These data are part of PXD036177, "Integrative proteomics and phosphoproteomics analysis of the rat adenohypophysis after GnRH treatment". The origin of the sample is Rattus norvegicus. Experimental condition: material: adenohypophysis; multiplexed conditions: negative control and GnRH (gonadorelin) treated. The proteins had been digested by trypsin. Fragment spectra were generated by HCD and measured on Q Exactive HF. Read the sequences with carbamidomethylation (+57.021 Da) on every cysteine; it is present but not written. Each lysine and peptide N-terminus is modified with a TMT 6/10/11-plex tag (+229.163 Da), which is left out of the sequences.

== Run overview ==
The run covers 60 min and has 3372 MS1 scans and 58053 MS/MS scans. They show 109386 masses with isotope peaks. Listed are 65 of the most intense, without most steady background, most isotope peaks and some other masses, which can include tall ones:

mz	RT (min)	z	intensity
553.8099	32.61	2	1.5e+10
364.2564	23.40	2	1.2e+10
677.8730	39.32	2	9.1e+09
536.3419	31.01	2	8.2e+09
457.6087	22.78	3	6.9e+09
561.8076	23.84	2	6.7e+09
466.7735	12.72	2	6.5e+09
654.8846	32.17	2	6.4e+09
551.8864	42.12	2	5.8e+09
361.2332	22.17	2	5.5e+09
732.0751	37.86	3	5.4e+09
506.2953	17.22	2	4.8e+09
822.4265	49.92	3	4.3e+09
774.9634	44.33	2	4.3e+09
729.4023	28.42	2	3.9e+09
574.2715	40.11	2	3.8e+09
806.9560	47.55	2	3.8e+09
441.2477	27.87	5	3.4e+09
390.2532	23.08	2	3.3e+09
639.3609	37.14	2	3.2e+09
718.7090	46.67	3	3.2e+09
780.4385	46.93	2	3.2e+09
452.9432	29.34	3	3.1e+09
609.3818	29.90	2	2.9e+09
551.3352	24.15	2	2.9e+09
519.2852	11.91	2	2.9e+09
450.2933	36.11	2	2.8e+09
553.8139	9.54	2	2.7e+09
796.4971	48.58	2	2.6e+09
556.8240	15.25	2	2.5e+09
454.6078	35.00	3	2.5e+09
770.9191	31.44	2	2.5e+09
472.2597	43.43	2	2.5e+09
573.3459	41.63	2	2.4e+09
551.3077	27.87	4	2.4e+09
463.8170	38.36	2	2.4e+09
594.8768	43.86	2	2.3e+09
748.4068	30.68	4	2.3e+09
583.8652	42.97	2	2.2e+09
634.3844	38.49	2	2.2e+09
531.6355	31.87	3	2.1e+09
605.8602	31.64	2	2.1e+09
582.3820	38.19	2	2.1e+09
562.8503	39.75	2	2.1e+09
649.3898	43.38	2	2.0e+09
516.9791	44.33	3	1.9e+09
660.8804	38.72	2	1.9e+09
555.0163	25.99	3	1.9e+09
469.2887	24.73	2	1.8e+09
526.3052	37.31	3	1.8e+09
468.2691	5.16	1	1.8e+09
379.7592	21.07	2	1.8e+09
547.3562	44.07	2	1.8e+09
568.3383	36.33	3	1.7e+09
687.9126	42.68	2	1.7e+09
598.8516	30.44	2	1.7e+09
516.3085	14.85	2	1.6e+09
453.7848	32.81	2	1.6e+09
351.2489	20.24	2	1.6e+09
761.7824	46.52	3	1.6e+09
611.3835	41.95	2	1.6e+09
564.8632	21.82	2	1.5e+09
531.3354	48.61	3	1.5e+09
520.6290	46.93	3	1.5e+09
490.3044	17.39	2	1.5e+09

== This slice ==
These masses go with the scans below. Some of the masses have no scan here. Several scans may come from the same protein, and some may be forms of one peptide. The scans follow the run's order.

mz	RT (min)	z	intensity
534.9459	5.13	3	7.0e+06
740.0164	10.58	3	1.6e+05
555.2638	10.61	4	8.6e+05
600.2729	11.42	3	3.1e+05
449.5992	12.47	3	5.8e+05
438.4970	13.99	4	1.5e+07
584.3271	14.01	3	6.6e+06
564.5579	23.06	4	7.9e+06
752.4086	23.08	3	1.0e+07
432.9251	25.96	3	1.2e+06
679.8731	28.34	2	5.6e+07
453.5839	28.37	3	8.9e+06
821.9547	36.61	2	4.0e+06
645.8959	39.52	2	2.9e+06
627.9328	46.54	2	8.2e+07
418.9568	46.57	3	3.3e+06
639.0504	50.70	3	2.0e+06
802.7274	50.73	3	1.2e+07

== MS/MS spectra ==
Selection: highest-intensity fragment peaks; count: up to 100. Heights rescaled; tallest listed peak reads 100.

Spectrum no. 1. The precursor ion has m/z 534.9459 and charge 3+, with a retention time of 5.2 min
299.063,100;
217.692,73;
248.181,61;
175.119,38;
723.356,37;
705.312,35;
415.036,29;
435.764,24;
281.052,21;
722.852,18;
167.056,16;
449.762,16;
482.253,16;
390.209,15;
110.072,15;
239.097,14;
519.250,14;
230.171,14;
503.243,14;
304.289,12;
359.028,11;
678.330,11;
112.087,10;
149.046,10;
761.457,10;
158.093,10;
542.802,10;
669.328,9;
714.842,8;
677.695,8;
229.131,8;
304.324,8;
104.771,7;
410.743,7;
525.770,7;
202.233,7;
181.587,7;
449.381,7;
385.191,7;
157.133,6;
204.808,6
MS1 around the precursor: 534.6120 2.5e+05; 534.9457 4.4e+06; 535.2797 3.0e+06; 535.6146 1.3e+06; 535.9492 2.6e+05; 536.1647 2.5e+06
Peptide candidates: no peptide assigned

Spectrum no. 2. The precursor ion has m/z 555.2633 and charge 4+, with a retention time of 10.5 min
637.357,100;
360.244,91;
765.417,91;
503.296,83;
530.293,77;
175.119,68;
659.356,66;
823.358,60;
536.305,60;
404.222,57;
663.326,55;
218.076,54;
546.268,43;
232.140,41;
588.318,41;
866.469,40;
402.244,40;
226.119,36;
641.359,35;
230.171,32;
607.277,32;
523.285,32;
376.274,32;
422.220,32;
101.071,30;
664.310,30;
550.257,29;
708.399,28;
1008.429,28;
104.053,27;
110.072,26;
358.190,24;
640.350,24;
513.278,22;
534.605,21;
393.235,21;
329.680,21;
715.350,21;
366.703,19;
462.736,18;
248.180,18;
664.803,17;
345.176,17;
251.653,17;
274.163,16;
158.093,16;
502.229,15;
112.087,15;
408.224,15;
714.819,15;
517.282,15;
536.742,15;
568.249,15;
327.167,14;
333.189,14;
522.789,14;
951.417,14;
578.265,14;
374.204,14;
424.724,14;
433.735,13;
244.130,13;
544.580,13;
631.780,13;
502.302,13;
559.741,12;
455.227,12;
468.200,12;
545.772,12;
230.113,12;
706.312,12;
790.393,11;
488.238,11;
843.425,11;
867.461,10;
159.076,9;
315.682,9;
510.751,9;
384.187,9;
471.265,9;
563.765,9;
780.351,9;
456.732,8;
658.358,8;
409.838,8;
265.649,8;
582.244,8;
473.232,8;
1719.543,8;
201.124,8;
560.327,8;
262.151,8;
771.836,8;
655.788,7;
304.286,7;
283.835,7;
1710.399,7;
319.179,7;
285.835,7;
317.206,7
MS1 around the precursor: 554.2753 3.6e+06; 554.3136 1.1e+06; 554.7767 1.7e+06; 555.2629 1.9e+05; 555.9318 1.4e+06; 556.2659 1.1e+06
Peptide candidates:
- EASAAMTNSSDRPCQAHR: very high
Ion assignments: Imm-Q (101.071), Imm-M (104.053), Imm-H (110.072), Imm-R-NH3 (112.087), y1-NH3 (158.093), y1 (175.119), cleaved tag (230.171), y7^2 (462.736), b3 (517.282), a4 (560.327), y9^2 (563.765), b4 (588.318), y10^2 (607.277), y11-NH3^2 (655.788), b5 (659.356), y11^2 (664.310), y12-NH3^2 (706.312), y12^2 (714.819), y13-NH3^2 (771.836), y13^2 (780.351), b6 (790.393)

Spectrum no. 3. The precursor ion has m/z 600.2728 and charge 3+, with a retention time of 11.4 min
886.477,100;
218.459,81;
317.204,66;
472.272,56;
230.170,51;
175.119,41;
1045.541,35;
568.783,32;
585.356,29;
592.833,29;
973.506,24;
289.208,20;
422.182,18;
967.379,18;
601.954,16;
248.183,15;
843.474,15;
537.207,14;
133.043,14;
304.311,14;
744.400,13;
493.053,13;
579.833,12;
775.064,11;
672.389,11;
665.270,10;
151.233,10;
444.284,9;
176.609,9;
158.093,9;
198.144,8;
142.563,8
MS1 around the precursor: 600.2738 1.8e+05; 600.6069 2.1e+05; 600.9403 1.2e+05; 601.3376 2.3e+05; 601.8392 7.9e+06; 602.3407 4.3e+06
Peptide candidates:
- GGQISCSTNQDSCR: very high
Ion assignments: Imm-C(cam) (133.043), y1-NH3 (158.093), y1 (175.119), cleaved tag (230.170), y3 (422.182), b3 (472.272), y4 (537.207), b4 (585.356), y5 (665.270), b5 (672.389)

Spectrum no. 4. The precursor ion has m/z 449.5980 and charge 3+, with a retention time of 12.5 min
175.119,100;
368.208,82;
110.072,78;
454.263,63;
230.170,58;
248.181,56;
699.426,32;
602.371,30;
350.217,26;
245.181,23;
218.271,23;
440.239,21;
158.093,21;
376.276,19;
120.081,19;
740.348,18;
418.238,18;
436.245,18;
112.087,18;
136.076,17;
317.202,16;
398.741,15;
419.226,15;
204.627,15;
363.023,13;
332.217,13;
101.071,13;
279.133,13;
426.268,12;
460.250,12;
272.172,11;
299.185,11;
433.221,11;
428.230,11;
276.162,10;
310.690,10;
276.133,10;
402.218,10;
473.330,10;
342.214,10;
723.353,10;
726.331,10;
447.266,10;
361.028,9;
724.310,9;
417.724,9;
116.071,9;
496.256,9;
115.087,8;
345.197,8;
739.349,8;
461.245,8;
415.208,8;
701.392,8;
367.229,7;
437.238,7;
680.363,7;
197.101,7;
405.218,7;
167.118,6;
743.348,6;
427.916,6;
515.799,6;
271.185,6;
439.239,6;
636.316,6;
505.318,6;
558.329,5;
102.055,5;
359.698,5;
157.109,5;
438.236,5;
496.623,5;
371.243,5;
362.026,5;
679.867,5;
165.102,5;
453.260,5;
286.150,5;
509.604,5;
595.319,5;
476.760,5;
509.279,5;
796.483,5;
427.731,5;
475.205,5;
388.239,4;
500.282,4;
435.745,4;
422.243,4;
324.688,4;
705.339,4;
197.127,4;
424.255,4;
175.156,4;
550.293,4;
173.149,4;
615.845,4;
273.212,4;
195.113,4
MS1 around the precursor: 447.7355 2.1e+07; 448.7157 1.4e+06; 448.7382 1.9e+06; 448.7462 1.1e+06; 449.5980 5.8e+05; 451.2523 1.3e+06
Peptide candidates:
- SHPPPPEK: high
Ion assignments: Imm-E (102.055), Imm-H (110.072), cleaved tag (230.170), b3^2 (276.162), b1 (317.202), b4^2 (324.688), y4^2 (350.217), y1 (376.276), y5^2 (398.741), a2 (426.268), b2-H2O (436.245), y6^2 (447.266), b2 (454.263), y2 (505.318), y7^2 (515.799), y3 (602.371), y4 (699.426), y5 (796.483)

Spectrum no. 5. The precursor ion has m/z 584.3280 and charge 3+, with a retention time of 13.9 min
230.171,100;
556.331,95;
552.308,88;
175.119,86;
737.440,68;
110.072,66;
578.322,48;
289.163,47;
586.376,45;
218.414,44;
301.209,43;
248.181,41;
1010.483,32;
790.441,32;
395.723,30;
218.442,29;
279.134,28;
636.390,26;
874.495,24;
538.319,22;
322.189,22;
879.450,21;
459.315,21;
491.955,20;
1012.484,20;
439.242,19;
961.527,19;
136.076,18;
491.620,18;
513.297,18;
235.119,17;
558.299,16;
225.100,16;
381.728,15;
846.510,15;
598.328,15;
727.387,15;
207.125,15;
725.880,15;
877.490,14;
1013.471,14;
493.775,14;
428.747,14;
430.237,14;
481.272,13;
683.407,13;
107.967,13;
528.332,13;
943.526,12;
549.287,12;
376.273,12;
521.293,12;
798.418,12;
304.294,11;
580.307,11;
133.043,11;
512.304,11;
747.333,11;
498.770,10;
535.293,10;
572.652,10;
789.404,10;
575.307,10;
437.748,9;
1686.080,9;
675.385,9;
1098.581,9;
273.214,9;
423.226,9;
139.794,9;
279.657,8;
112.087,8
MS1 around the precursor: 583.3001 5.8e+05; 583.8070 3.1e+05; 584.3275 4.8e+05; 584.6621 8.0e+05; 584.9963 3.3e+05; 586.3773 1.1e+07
Peptide candidates:
- APGTPHSHTKPY: very high
Ion assignments: Imm-H (110.072), Imm-Y (136.076), int PH-CO (207.125), int HS (225.100), cleaved tag (230.171), int PH (235.119), a1 (273.214), y2 (279.134), b1 (301.209), b6^2 (395.723), y5-H2O^2 (428.747), b7-H2O^2 (430.237), y5^2 (437.748), b7^2 (439.242), int TK (459.315), y6^2 (481.272), b8-H2O^2 (498.770), a4 (528.332), b4-H2O (538.319), b9-H2O^2 (549.287), b4 (556.331), b9^2 (558.299), prec-H2O^3 (578.322), y8^2 (598.328), y3 (636.390), int SHTK (683.407), y11^2 (725.880), y4 (737.440), b6 (790.441), y5 (874.495), b7 (877.490), y6-H2O (943.526), y6 (961.527), y7 (1098.581)

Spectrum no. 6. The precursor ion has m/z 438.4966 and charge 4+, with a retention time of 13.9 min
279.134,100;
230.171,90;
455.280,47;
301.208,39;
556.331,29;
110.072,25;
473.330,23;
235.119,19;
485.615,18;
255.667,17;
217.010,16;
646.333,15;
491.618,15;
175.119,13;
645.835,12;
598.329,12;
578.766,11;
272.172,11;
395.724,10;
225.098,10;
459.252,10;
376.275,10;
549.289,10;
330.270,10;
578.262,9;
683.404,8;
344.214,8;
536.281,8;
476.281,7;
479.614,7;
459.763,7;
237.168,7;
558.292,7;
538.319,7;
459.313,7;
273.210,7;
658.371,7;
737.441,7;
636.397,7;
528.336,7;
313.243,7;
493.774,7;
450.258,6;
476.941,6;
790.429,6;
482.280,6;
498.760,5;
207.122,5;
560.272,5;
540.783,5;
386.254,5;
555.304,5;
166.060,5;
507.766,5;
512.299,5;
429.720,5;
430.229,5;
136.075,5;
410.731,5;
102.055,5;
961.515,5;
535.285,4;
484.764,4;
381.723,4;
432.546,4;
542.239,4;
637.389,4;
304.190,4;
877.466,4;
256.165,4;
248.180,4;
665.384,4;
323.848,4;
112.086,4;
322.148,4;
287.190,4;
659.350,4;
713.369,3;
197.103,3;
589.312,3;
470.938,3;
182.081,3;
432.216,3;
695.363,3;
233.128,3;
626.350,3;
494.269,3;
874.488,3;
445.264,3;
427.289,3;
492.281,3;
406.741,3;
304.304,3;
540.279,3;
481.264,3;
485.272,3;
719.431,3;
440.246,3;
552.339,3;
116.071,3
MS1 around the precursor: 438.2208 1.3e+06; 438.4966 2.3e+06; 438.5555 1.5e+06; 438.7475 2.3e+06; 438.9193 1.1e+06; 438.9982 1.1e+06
The same neutral mass as scan 5, in a different charge state and at about the same time. The peaks in common include that scan's b9^2, y2, y3, y4, y5, y6, y6^2 and y8^2.
Peptide candidates:
- APGTPHSHTKPY: very high
Ion assignments: Imm-H (110.072), Imm-Y (136.075), y1 (182.081), int HS-CO (197.103), int PH-CO (207.122), int HS (225.098), cleaved tag (230.171), int PH (235.119), a1 (273.210), y2 (279.134), b1 (301.208), int PHS (322.148), b6^2 (395.724), a3 (427.289), b7-H2O^2 (430.229), b3 (455.280), int TK (459.313), y6^2 (481.264), b10^3 (491.618), b8-H2O^2 (498.760), b8^2 (507.766), a4 (528.336), b4-H2O (538.319), y7-H2O^2 (540.783), b9-H2O^2 (549.289), b4 (556.331), b9^2 (558.292), y8-H2O^2 (589.312), y8^2 (598.329), y3 (636.397), int SHTK (683.404), y4-H2O (719.431), y4 (737.441), b6 (790.429), y5 (874.488), b7 (877.466), y6 (961.515)

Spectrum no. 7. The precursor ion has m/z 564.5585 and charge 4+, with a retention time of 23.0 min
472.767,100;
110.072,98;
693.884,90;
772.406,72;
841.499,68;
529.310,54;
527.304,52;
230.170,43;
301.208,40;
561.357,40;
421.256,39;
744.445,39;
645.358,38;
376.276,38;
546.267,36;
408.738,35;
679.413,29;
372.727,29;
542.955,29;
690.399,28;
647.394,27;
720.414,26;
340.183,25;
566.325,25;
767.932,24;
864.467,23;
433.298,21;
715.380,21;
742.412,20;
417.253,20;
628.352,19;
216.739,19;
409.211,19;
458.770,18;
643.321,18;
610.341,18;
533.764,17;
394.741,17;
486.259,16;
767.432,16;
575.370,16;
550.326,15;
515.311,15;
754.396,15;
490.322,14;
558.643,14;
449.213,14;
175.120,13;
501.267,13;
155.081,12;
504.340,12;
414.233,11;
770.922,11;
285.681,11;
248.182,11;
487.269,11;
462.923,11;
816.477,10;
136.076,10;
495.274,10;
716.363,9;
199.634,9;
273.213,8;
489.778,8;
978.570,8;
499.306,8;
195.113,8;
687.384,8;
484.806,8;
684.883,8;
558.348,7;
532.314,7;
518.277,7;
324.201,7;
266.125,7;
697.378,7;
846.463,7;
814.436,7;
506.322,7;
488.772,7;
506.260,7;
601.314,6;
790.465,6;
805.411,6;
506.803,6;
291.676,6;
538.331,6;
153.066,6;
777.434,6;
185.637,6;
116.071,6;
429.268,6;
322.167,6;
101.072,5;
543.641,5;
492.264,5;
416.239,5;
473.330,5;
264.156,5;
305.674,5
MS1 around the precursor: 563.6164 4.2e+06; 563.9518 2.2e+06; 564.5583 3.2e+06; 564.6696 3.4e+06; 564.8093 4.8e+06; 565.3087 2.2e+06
Peptide candidates:
- APETSGPPPVDHPPPSSK: very high
Ion assignments: Imm-H (110.072), int GP (155.081), int PP (195.113), cleaved tag (230.170), a1 (273.213), b1 (301.208), y4^2 (324.201), y5^2 (372.727), y1 (376.276), int PPVD (409.211), y6^2 (421.256), int PVDH (449.213), y11^3 (462.923), y7^2 (489.778), y12^3 (495.274), a3 (499.306), int PPPVD (506.260), b3 (527.304), int PPVDH (546.267), b4-H2O (610.341), b4 (628.352), int PPPVDH (643.321), y10^2 (645.358), y4 (647.394), y11-H2O^2 (684.883), y11^2 (693.884), b5-H2O (697.378), b5 (715.380), y12^2 (742.412), y5 (744.445), b6-H2O (754.396), y13^2 (770.922), b6 (772.406), y14^2 (814.436), y6 (841.499)
Likely also present: TGVACSVSQAQK, 3+, precursor 565.32. Ions: b4 (558.348), y3 (575.370), y5 (790.465), b6 (805.411)

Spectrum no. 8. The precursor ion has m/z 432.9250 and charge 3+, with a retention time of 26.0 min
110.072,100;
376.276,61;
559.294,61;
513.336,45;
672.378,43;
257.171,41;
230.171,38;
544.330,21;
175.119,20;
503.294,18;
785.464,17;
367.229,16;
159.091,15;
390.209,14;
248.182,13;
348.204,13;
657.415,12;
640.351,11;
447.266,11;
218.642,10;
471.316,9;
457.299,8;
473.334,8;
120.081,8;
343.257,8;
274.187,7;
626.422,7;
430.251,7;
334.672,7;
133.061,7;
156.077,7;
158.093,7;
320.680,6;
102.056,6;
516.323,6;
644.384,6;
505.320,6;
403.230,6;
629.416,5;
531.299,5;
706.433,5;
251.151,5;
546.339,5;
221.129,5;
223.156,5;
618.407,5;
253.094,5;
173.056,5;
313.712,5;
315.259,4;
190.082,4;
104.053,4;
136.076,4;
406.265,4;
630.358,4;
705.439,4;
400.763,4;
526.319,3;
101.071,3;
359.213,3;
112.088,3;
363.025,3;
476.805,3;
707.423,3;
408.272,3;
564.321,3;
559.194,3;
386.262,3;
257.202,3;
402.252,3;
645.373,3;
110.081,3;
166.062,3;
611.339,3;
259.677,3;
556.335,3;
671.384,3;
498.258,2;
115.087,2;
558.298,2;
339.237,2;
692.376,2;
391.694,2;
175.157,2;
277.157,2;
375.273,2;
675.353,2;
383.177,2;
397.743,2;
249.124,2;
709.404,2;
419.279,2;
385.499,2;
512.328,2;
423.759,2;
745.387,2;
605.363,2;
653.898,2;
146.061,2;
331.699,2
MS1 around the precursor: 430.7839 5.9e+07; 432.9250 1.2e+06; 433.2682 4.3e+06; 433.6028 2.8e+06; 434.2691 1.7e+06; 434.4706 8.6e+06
Peptide candidates:
- LNSIHISQR: very high
Ion assignments: Imm-Q (101.071), Imm-H (110.072), Imm-R-NH3 (112.088), y1-NH3 (158.093), y1 (175.119), cleaved tag (230.171), a1 (315.259), y5^2 (320.680), b1 (343.257), y3 (390.209), b5^2 (397.743), b2 (457.299), y4 (503.294), b3-H2O (526.319), b3 (544.330), a4 (629.416), y5 (640.351), b4 (657.415)

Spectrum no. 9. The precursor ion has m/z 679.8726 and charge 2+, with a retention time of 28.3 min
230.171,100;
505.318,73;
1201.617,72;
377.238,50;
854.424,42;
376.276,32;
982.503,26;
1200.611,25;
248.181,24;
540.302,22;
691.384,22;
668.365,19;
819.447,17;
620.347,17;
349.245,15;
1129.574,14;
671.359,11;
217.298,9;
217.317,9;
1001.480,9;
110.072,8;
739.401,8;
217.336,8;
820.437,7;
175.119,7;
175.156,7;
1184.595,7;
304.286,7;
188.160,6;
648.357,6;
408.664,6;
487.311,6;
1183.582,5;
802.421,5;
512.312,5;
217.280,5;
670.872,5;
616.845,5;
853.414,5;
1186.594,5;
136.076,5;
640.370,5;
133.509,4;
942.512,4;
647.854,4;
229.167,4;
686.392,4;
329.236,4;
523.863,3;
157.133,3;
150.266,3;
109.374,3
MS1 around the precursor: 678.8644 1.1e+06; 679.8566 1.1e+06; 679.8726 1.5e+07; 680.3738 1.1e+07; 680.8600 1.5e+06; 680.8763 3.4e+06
Peptide candidates:
- FYQADEK: very high
Ion assignments: Imm-Y (136.076), cleaved tag (230.171), a1 (349.245), y1 (376.276), b1 (377.238), y2-H2O (487.311), y2 (505.318), a2 (512.312), b2 (540.302), y3 (620.347), a3 (640.370), b3 (668.365), prec-H2O^2 (670.872), prec-NH3^2 (671.359), y4 (691.384), b4 (739.401), y5-NH3 (802.421), y5 (819.447), b5 (854.424), y6 (982.503)

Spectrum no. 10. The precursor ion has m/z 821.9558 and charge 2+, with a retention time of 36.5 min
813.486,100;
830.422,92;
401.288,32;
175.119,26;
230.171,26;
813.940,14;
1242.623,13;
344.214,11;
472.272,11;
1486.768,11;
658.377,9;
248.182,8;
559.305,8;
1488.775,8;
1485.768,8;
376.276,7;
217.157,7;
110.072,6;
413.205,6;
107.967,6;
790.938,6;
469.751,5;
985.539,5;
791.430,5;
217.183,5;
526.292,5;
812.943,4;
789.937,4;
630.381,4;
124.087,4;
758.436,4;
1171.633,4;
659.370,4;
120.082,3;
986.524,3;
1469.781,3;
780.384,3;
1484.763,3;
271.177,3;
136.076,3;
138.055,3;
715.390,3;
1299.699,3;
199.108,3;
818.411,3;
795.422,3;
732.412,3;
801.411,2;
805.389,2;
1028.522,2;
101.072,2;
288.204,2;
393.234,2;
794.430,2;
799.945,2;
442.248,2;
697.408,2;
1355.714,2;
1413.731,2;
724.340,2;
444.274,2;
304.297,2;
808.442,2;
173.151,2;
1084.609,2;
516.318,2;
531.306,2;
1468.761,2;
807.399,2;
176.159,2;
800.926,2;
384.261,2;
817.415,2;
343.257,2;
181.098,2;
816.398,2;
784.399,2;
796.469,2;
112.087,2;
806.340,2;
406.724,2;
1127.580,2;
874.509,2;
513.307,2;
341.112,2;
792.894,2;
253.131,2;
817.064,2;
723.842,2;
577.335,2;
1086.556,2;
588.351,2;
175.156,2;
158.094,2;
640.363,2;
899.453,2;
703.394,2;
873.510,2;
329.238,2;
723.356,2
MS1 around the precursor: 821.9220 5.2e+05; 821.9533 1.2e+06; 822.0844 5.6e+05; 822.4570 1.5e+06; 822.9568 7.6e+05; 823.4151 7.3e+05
Peptide candidates:
- NQSVGDPTVDLIR: very high
Ion assignments: Imm-Q (101.072), Imm-R-NH3 (112.087), y1-NH3 (158.094), y1 (175.119), int PT-H2O (181.098), int PT (199.108), cleaved tag (230.171), y2-NH3 (271.177), y2 (288.204), b1 (344.214), y3-NH3 (384.261), y3 (401.288), int DPTV (413.205), a2 (444.274), b2 (472.272), y4 (516.318), int PTVDL (526.292), a3 (531.306), b3 (559.305), a4 (630.381), b4-H2O (640.363), b4 (658.377), b5 (715.390), y7-NH3 (796.469), prec-H2O^2 (812.943), y7 (813.486), b6 (830.422), y9 (985.539), b8 (1028.522), y10 (1084.609), b9 (1127.580), y11 (1171.633), b10 (1242.623), y12 (1299.699), b11 (1355.714)

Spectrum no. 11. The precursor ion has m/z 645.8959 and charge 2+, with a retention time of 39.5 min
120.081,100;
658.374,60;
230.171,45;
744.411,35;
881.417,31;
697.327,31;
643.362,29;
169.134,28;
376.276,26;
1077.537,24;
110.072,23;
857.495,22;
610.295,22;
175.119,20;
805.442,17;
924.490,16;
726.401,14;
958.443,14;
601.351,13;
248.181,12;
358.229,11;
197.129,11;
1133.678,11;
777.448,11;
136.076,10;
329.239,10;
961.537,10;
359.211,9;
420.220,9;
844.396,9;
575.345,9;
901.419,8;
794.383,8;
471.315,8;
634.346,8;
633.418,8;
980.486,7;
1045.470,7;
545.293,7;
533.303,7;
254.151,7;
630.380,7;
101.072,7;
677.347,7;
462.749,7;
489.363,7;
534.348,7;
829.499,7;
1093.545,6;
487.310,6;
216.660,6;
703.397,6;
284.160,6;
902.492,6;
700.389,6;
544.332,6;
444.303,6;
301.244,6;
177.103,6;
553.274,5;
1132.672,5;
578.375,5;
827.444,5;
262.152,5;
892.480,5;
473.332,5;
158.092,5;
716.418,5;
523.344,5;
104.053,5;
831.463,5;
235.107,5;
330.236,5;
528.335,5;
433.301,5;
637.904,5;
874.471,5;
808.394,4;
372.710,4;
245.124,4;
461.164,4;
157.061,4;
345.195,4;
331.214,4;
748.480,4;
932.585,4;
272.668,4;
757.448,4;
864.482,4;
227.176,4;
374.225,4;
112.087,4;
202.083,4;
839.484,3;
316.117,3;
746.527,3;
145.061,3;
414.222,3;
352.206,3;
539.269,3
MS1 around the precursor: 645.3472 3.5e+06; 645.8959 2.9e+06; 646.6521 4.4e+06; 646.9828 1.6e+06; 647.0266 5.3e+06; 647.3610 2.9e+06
Peptide candidates:
- EWIVTGK: high
Ion assignments: cleaved tag (230.171), a1 (331.214), b1 (359.211), y1 (376.276), y2 (433.301), y3 (534.348), b2 (545.293), a3 (630.380), y4 (633.418), b3 (658.374), b4 (757.448), y6 (932.585)
Likely also present: GSLGGGFSSGGFSGGSFSR, 3+, precursor 646.32. Ions: y1 (175.119), y2 (262.152), b2 (374.225), b3 (487.310), b4 (544.332), y5 (553.274), b5 (601.351), y6 (610.295), y7 (697.327), b7 (805.442), y8 (844.396), b8 (892.480), y9 (901.419), y10 (958.443), y11 (1045.470), b11 (1093.545)

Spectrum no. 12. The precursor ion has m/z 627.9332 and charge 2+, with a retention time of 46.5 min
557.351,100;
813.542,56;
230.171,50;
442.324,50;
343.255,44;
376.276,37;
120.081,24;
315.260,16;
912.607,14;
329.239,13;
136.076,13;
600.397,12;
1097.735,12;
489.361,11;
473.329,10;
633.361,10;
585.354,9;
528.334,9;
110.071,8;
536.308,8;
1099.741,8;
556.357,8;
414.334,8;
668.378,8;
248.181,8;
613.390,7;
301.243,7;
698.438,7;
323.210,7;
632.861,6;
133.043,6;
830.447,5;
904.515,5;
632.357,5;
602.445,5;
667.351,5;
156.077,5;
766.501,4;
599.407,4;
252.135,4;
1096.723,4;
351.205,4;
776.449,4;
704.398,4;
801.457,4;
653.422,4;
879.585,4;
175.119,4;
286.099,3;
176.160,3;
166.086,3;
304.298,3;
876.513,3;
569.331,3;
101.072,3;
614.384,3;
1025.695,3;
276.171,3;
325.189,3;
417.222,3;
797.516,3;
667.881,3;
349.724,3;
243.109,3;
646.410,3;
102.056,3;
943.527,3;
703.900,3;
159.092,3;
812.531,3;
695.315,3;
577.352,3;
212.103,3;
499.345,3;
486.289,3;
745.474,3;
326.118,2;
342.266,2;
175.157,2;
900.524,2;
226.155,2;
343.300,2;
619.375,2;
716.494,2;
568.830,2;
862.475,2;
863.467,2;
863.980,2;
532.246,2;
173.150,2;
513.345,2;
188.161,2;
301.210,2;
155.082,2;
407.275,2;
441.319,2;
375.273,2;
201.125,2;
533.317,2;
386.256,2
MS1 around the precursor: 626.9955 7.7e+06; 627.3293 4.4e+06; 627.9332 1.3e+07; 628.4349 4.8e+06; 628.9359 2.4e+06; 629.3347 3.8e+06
Peptide candidates:
- IVPNLIK: very high
Ion assignments: cleaved tag (230.171), a1 (315.260), int PNL (325.189), b1 (343.255), y1 (376.276), y5^2 (407.275), b2 (442.324), y2 (489.361), y3 (602.445), b4 (653.422), y4 (716.494), b5 (766.501), y5 (813.542), b6 (879.585), y6 (912.607)

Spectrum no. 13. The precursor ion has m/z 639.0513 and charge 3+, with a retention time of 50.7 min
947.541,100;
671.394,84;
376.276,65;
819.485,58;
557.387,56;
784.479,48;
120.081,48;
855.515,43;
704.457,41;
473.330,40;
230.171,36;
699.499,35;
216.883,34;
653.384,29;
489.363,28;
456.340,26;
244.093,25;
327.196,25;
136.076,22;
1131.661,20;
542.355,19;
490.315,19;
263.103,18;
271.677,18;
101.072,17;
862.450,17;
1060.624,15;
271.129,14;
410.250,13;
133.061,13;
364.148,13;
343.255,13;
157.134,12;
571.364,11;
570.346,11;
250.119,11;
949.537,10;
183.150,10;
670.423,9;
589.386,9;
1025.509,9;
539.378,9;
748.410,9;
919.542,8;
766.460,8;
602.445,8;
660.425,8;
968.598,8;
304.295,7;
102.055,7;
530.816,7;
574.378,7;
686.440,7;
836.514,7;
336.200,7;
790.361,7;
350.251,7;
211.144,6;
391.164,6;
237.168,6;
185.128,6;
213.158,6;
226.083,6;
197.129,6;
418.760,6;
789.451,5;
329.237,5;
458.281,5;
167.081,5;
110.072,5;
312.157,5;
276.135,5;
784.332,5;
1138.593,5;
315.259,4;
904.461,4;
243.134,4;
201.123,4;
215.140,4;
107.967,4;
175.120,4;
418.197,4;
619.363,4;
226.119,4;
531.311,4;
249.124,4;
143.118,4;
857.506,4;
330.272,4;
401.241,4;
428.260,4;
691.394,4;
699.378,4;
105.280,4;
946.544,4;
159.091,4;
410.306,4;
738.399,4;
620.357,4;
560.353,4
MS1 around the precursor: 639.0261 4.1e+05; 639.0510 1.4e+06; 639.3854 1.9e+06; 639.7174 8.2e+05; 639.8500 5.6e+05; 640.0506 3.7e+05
Peptide candidates:
- ILTFDQLALES(-h2o)PK: high
Ion assignments: Imm-Q (101.072), Imm-E (102.055), Imm-F (120.081), int LA-CO (157.134), int S(-h2o)P (167.081), int LA (185.128), int LT-H2O (197.129), int LT (215.140), cleaved tag (230.171), y2^2 (237.168), int LE (243.134), int DQ (244.093), int TF (249.124), int FD (263.103), y3^2 (271.677), int LES(-h2o) (312.157), a1 (315.259), y4-H2O^2 (327.196), y4^2 (336.200), b1 (343.255), int TFD (364.148), y1 (376.276), int FDQ (391.164), y6^2 (428.260), b2 (456.340), y2 (473.330), b3-H2O (539.378), y3 (542.355), b3 (557.387), y4-H2O (653.384), y4 (671.394), b4-H2O (686.440), b4 (704.457), y5-H2O (766.460), y5 (784.479), b5 (819.485), y6 (855.515), a6 (919.542), b6 (947.541), y7 (968.598), b7 (1060.624), b8 (1131.661)

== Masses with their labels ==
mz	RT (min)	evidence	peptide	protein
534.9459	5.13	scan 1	unknown	-
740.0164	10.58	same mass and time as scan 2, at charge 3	EASAAMTNSSDRPCQAHR	Spats2
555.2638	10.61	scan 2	EASAAMTNSSDRPCQAHR	Spats2
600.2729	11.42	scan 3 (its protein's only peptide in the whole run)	GGQISCSTNQDSCR	Pla2g2a (rests on one peptide)
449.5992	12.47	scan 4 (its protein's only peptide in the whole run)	SHPPPPEK	Nbdy (rests on one peptide)
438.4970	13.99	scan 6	APGTPHSHTKPY	Rpl18
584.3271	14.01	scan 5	APGTPHSHTKPY	Rpl18
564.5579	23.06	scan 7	APETSGPPPVDHPPPSSK	Sra1
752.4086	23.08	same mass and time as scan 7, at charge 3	APETSGPPPVDHPPPSSK	Sra1
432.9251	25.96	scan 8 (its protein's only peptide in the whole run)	LNSIHISQR	Ascc1 (rests on one peptide)
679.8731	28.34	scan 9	FYQADEK	Scarb2
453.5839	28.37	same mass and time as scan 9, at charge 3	FYQADEK	Scarb2
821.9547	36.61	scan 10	NQSVGDPTVDLIR	Scarb2
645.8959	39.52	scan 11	EWIVTGK	Spats2
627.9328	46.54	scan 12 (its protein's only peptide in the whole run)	IVPNLIK	Lancl2 (rests on one peptide)
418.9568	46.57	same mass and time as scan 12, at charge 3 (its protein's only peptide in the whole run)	IVPNLIK	Lancl2 (rests on one peptide)
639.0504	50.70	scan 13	ILTFDQLALES(-h2o)PK	Rpl18
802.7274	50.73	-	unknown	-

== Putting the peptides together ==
- Scans 2 and 11: 2 peptides of Spermatogenesis associated, serine-rich 2 (Spats2, A0A8I6ANK6). These scans cover residues 100-106 and 449-466 of its 570 residues.
- Scans 5, 6 and 13: 2 peptides of Large ribosomal subunit protein eL18 (Rpl18, P12001). These scans cover residues 120-132 and 155-166 of its 188 residues.
- Scans 9 and 10: 2 peptides of Lysosome membrane protein 2 (Scarb2, P27615). These scans cover residues 122-134 and 342-348 of its 478 residues.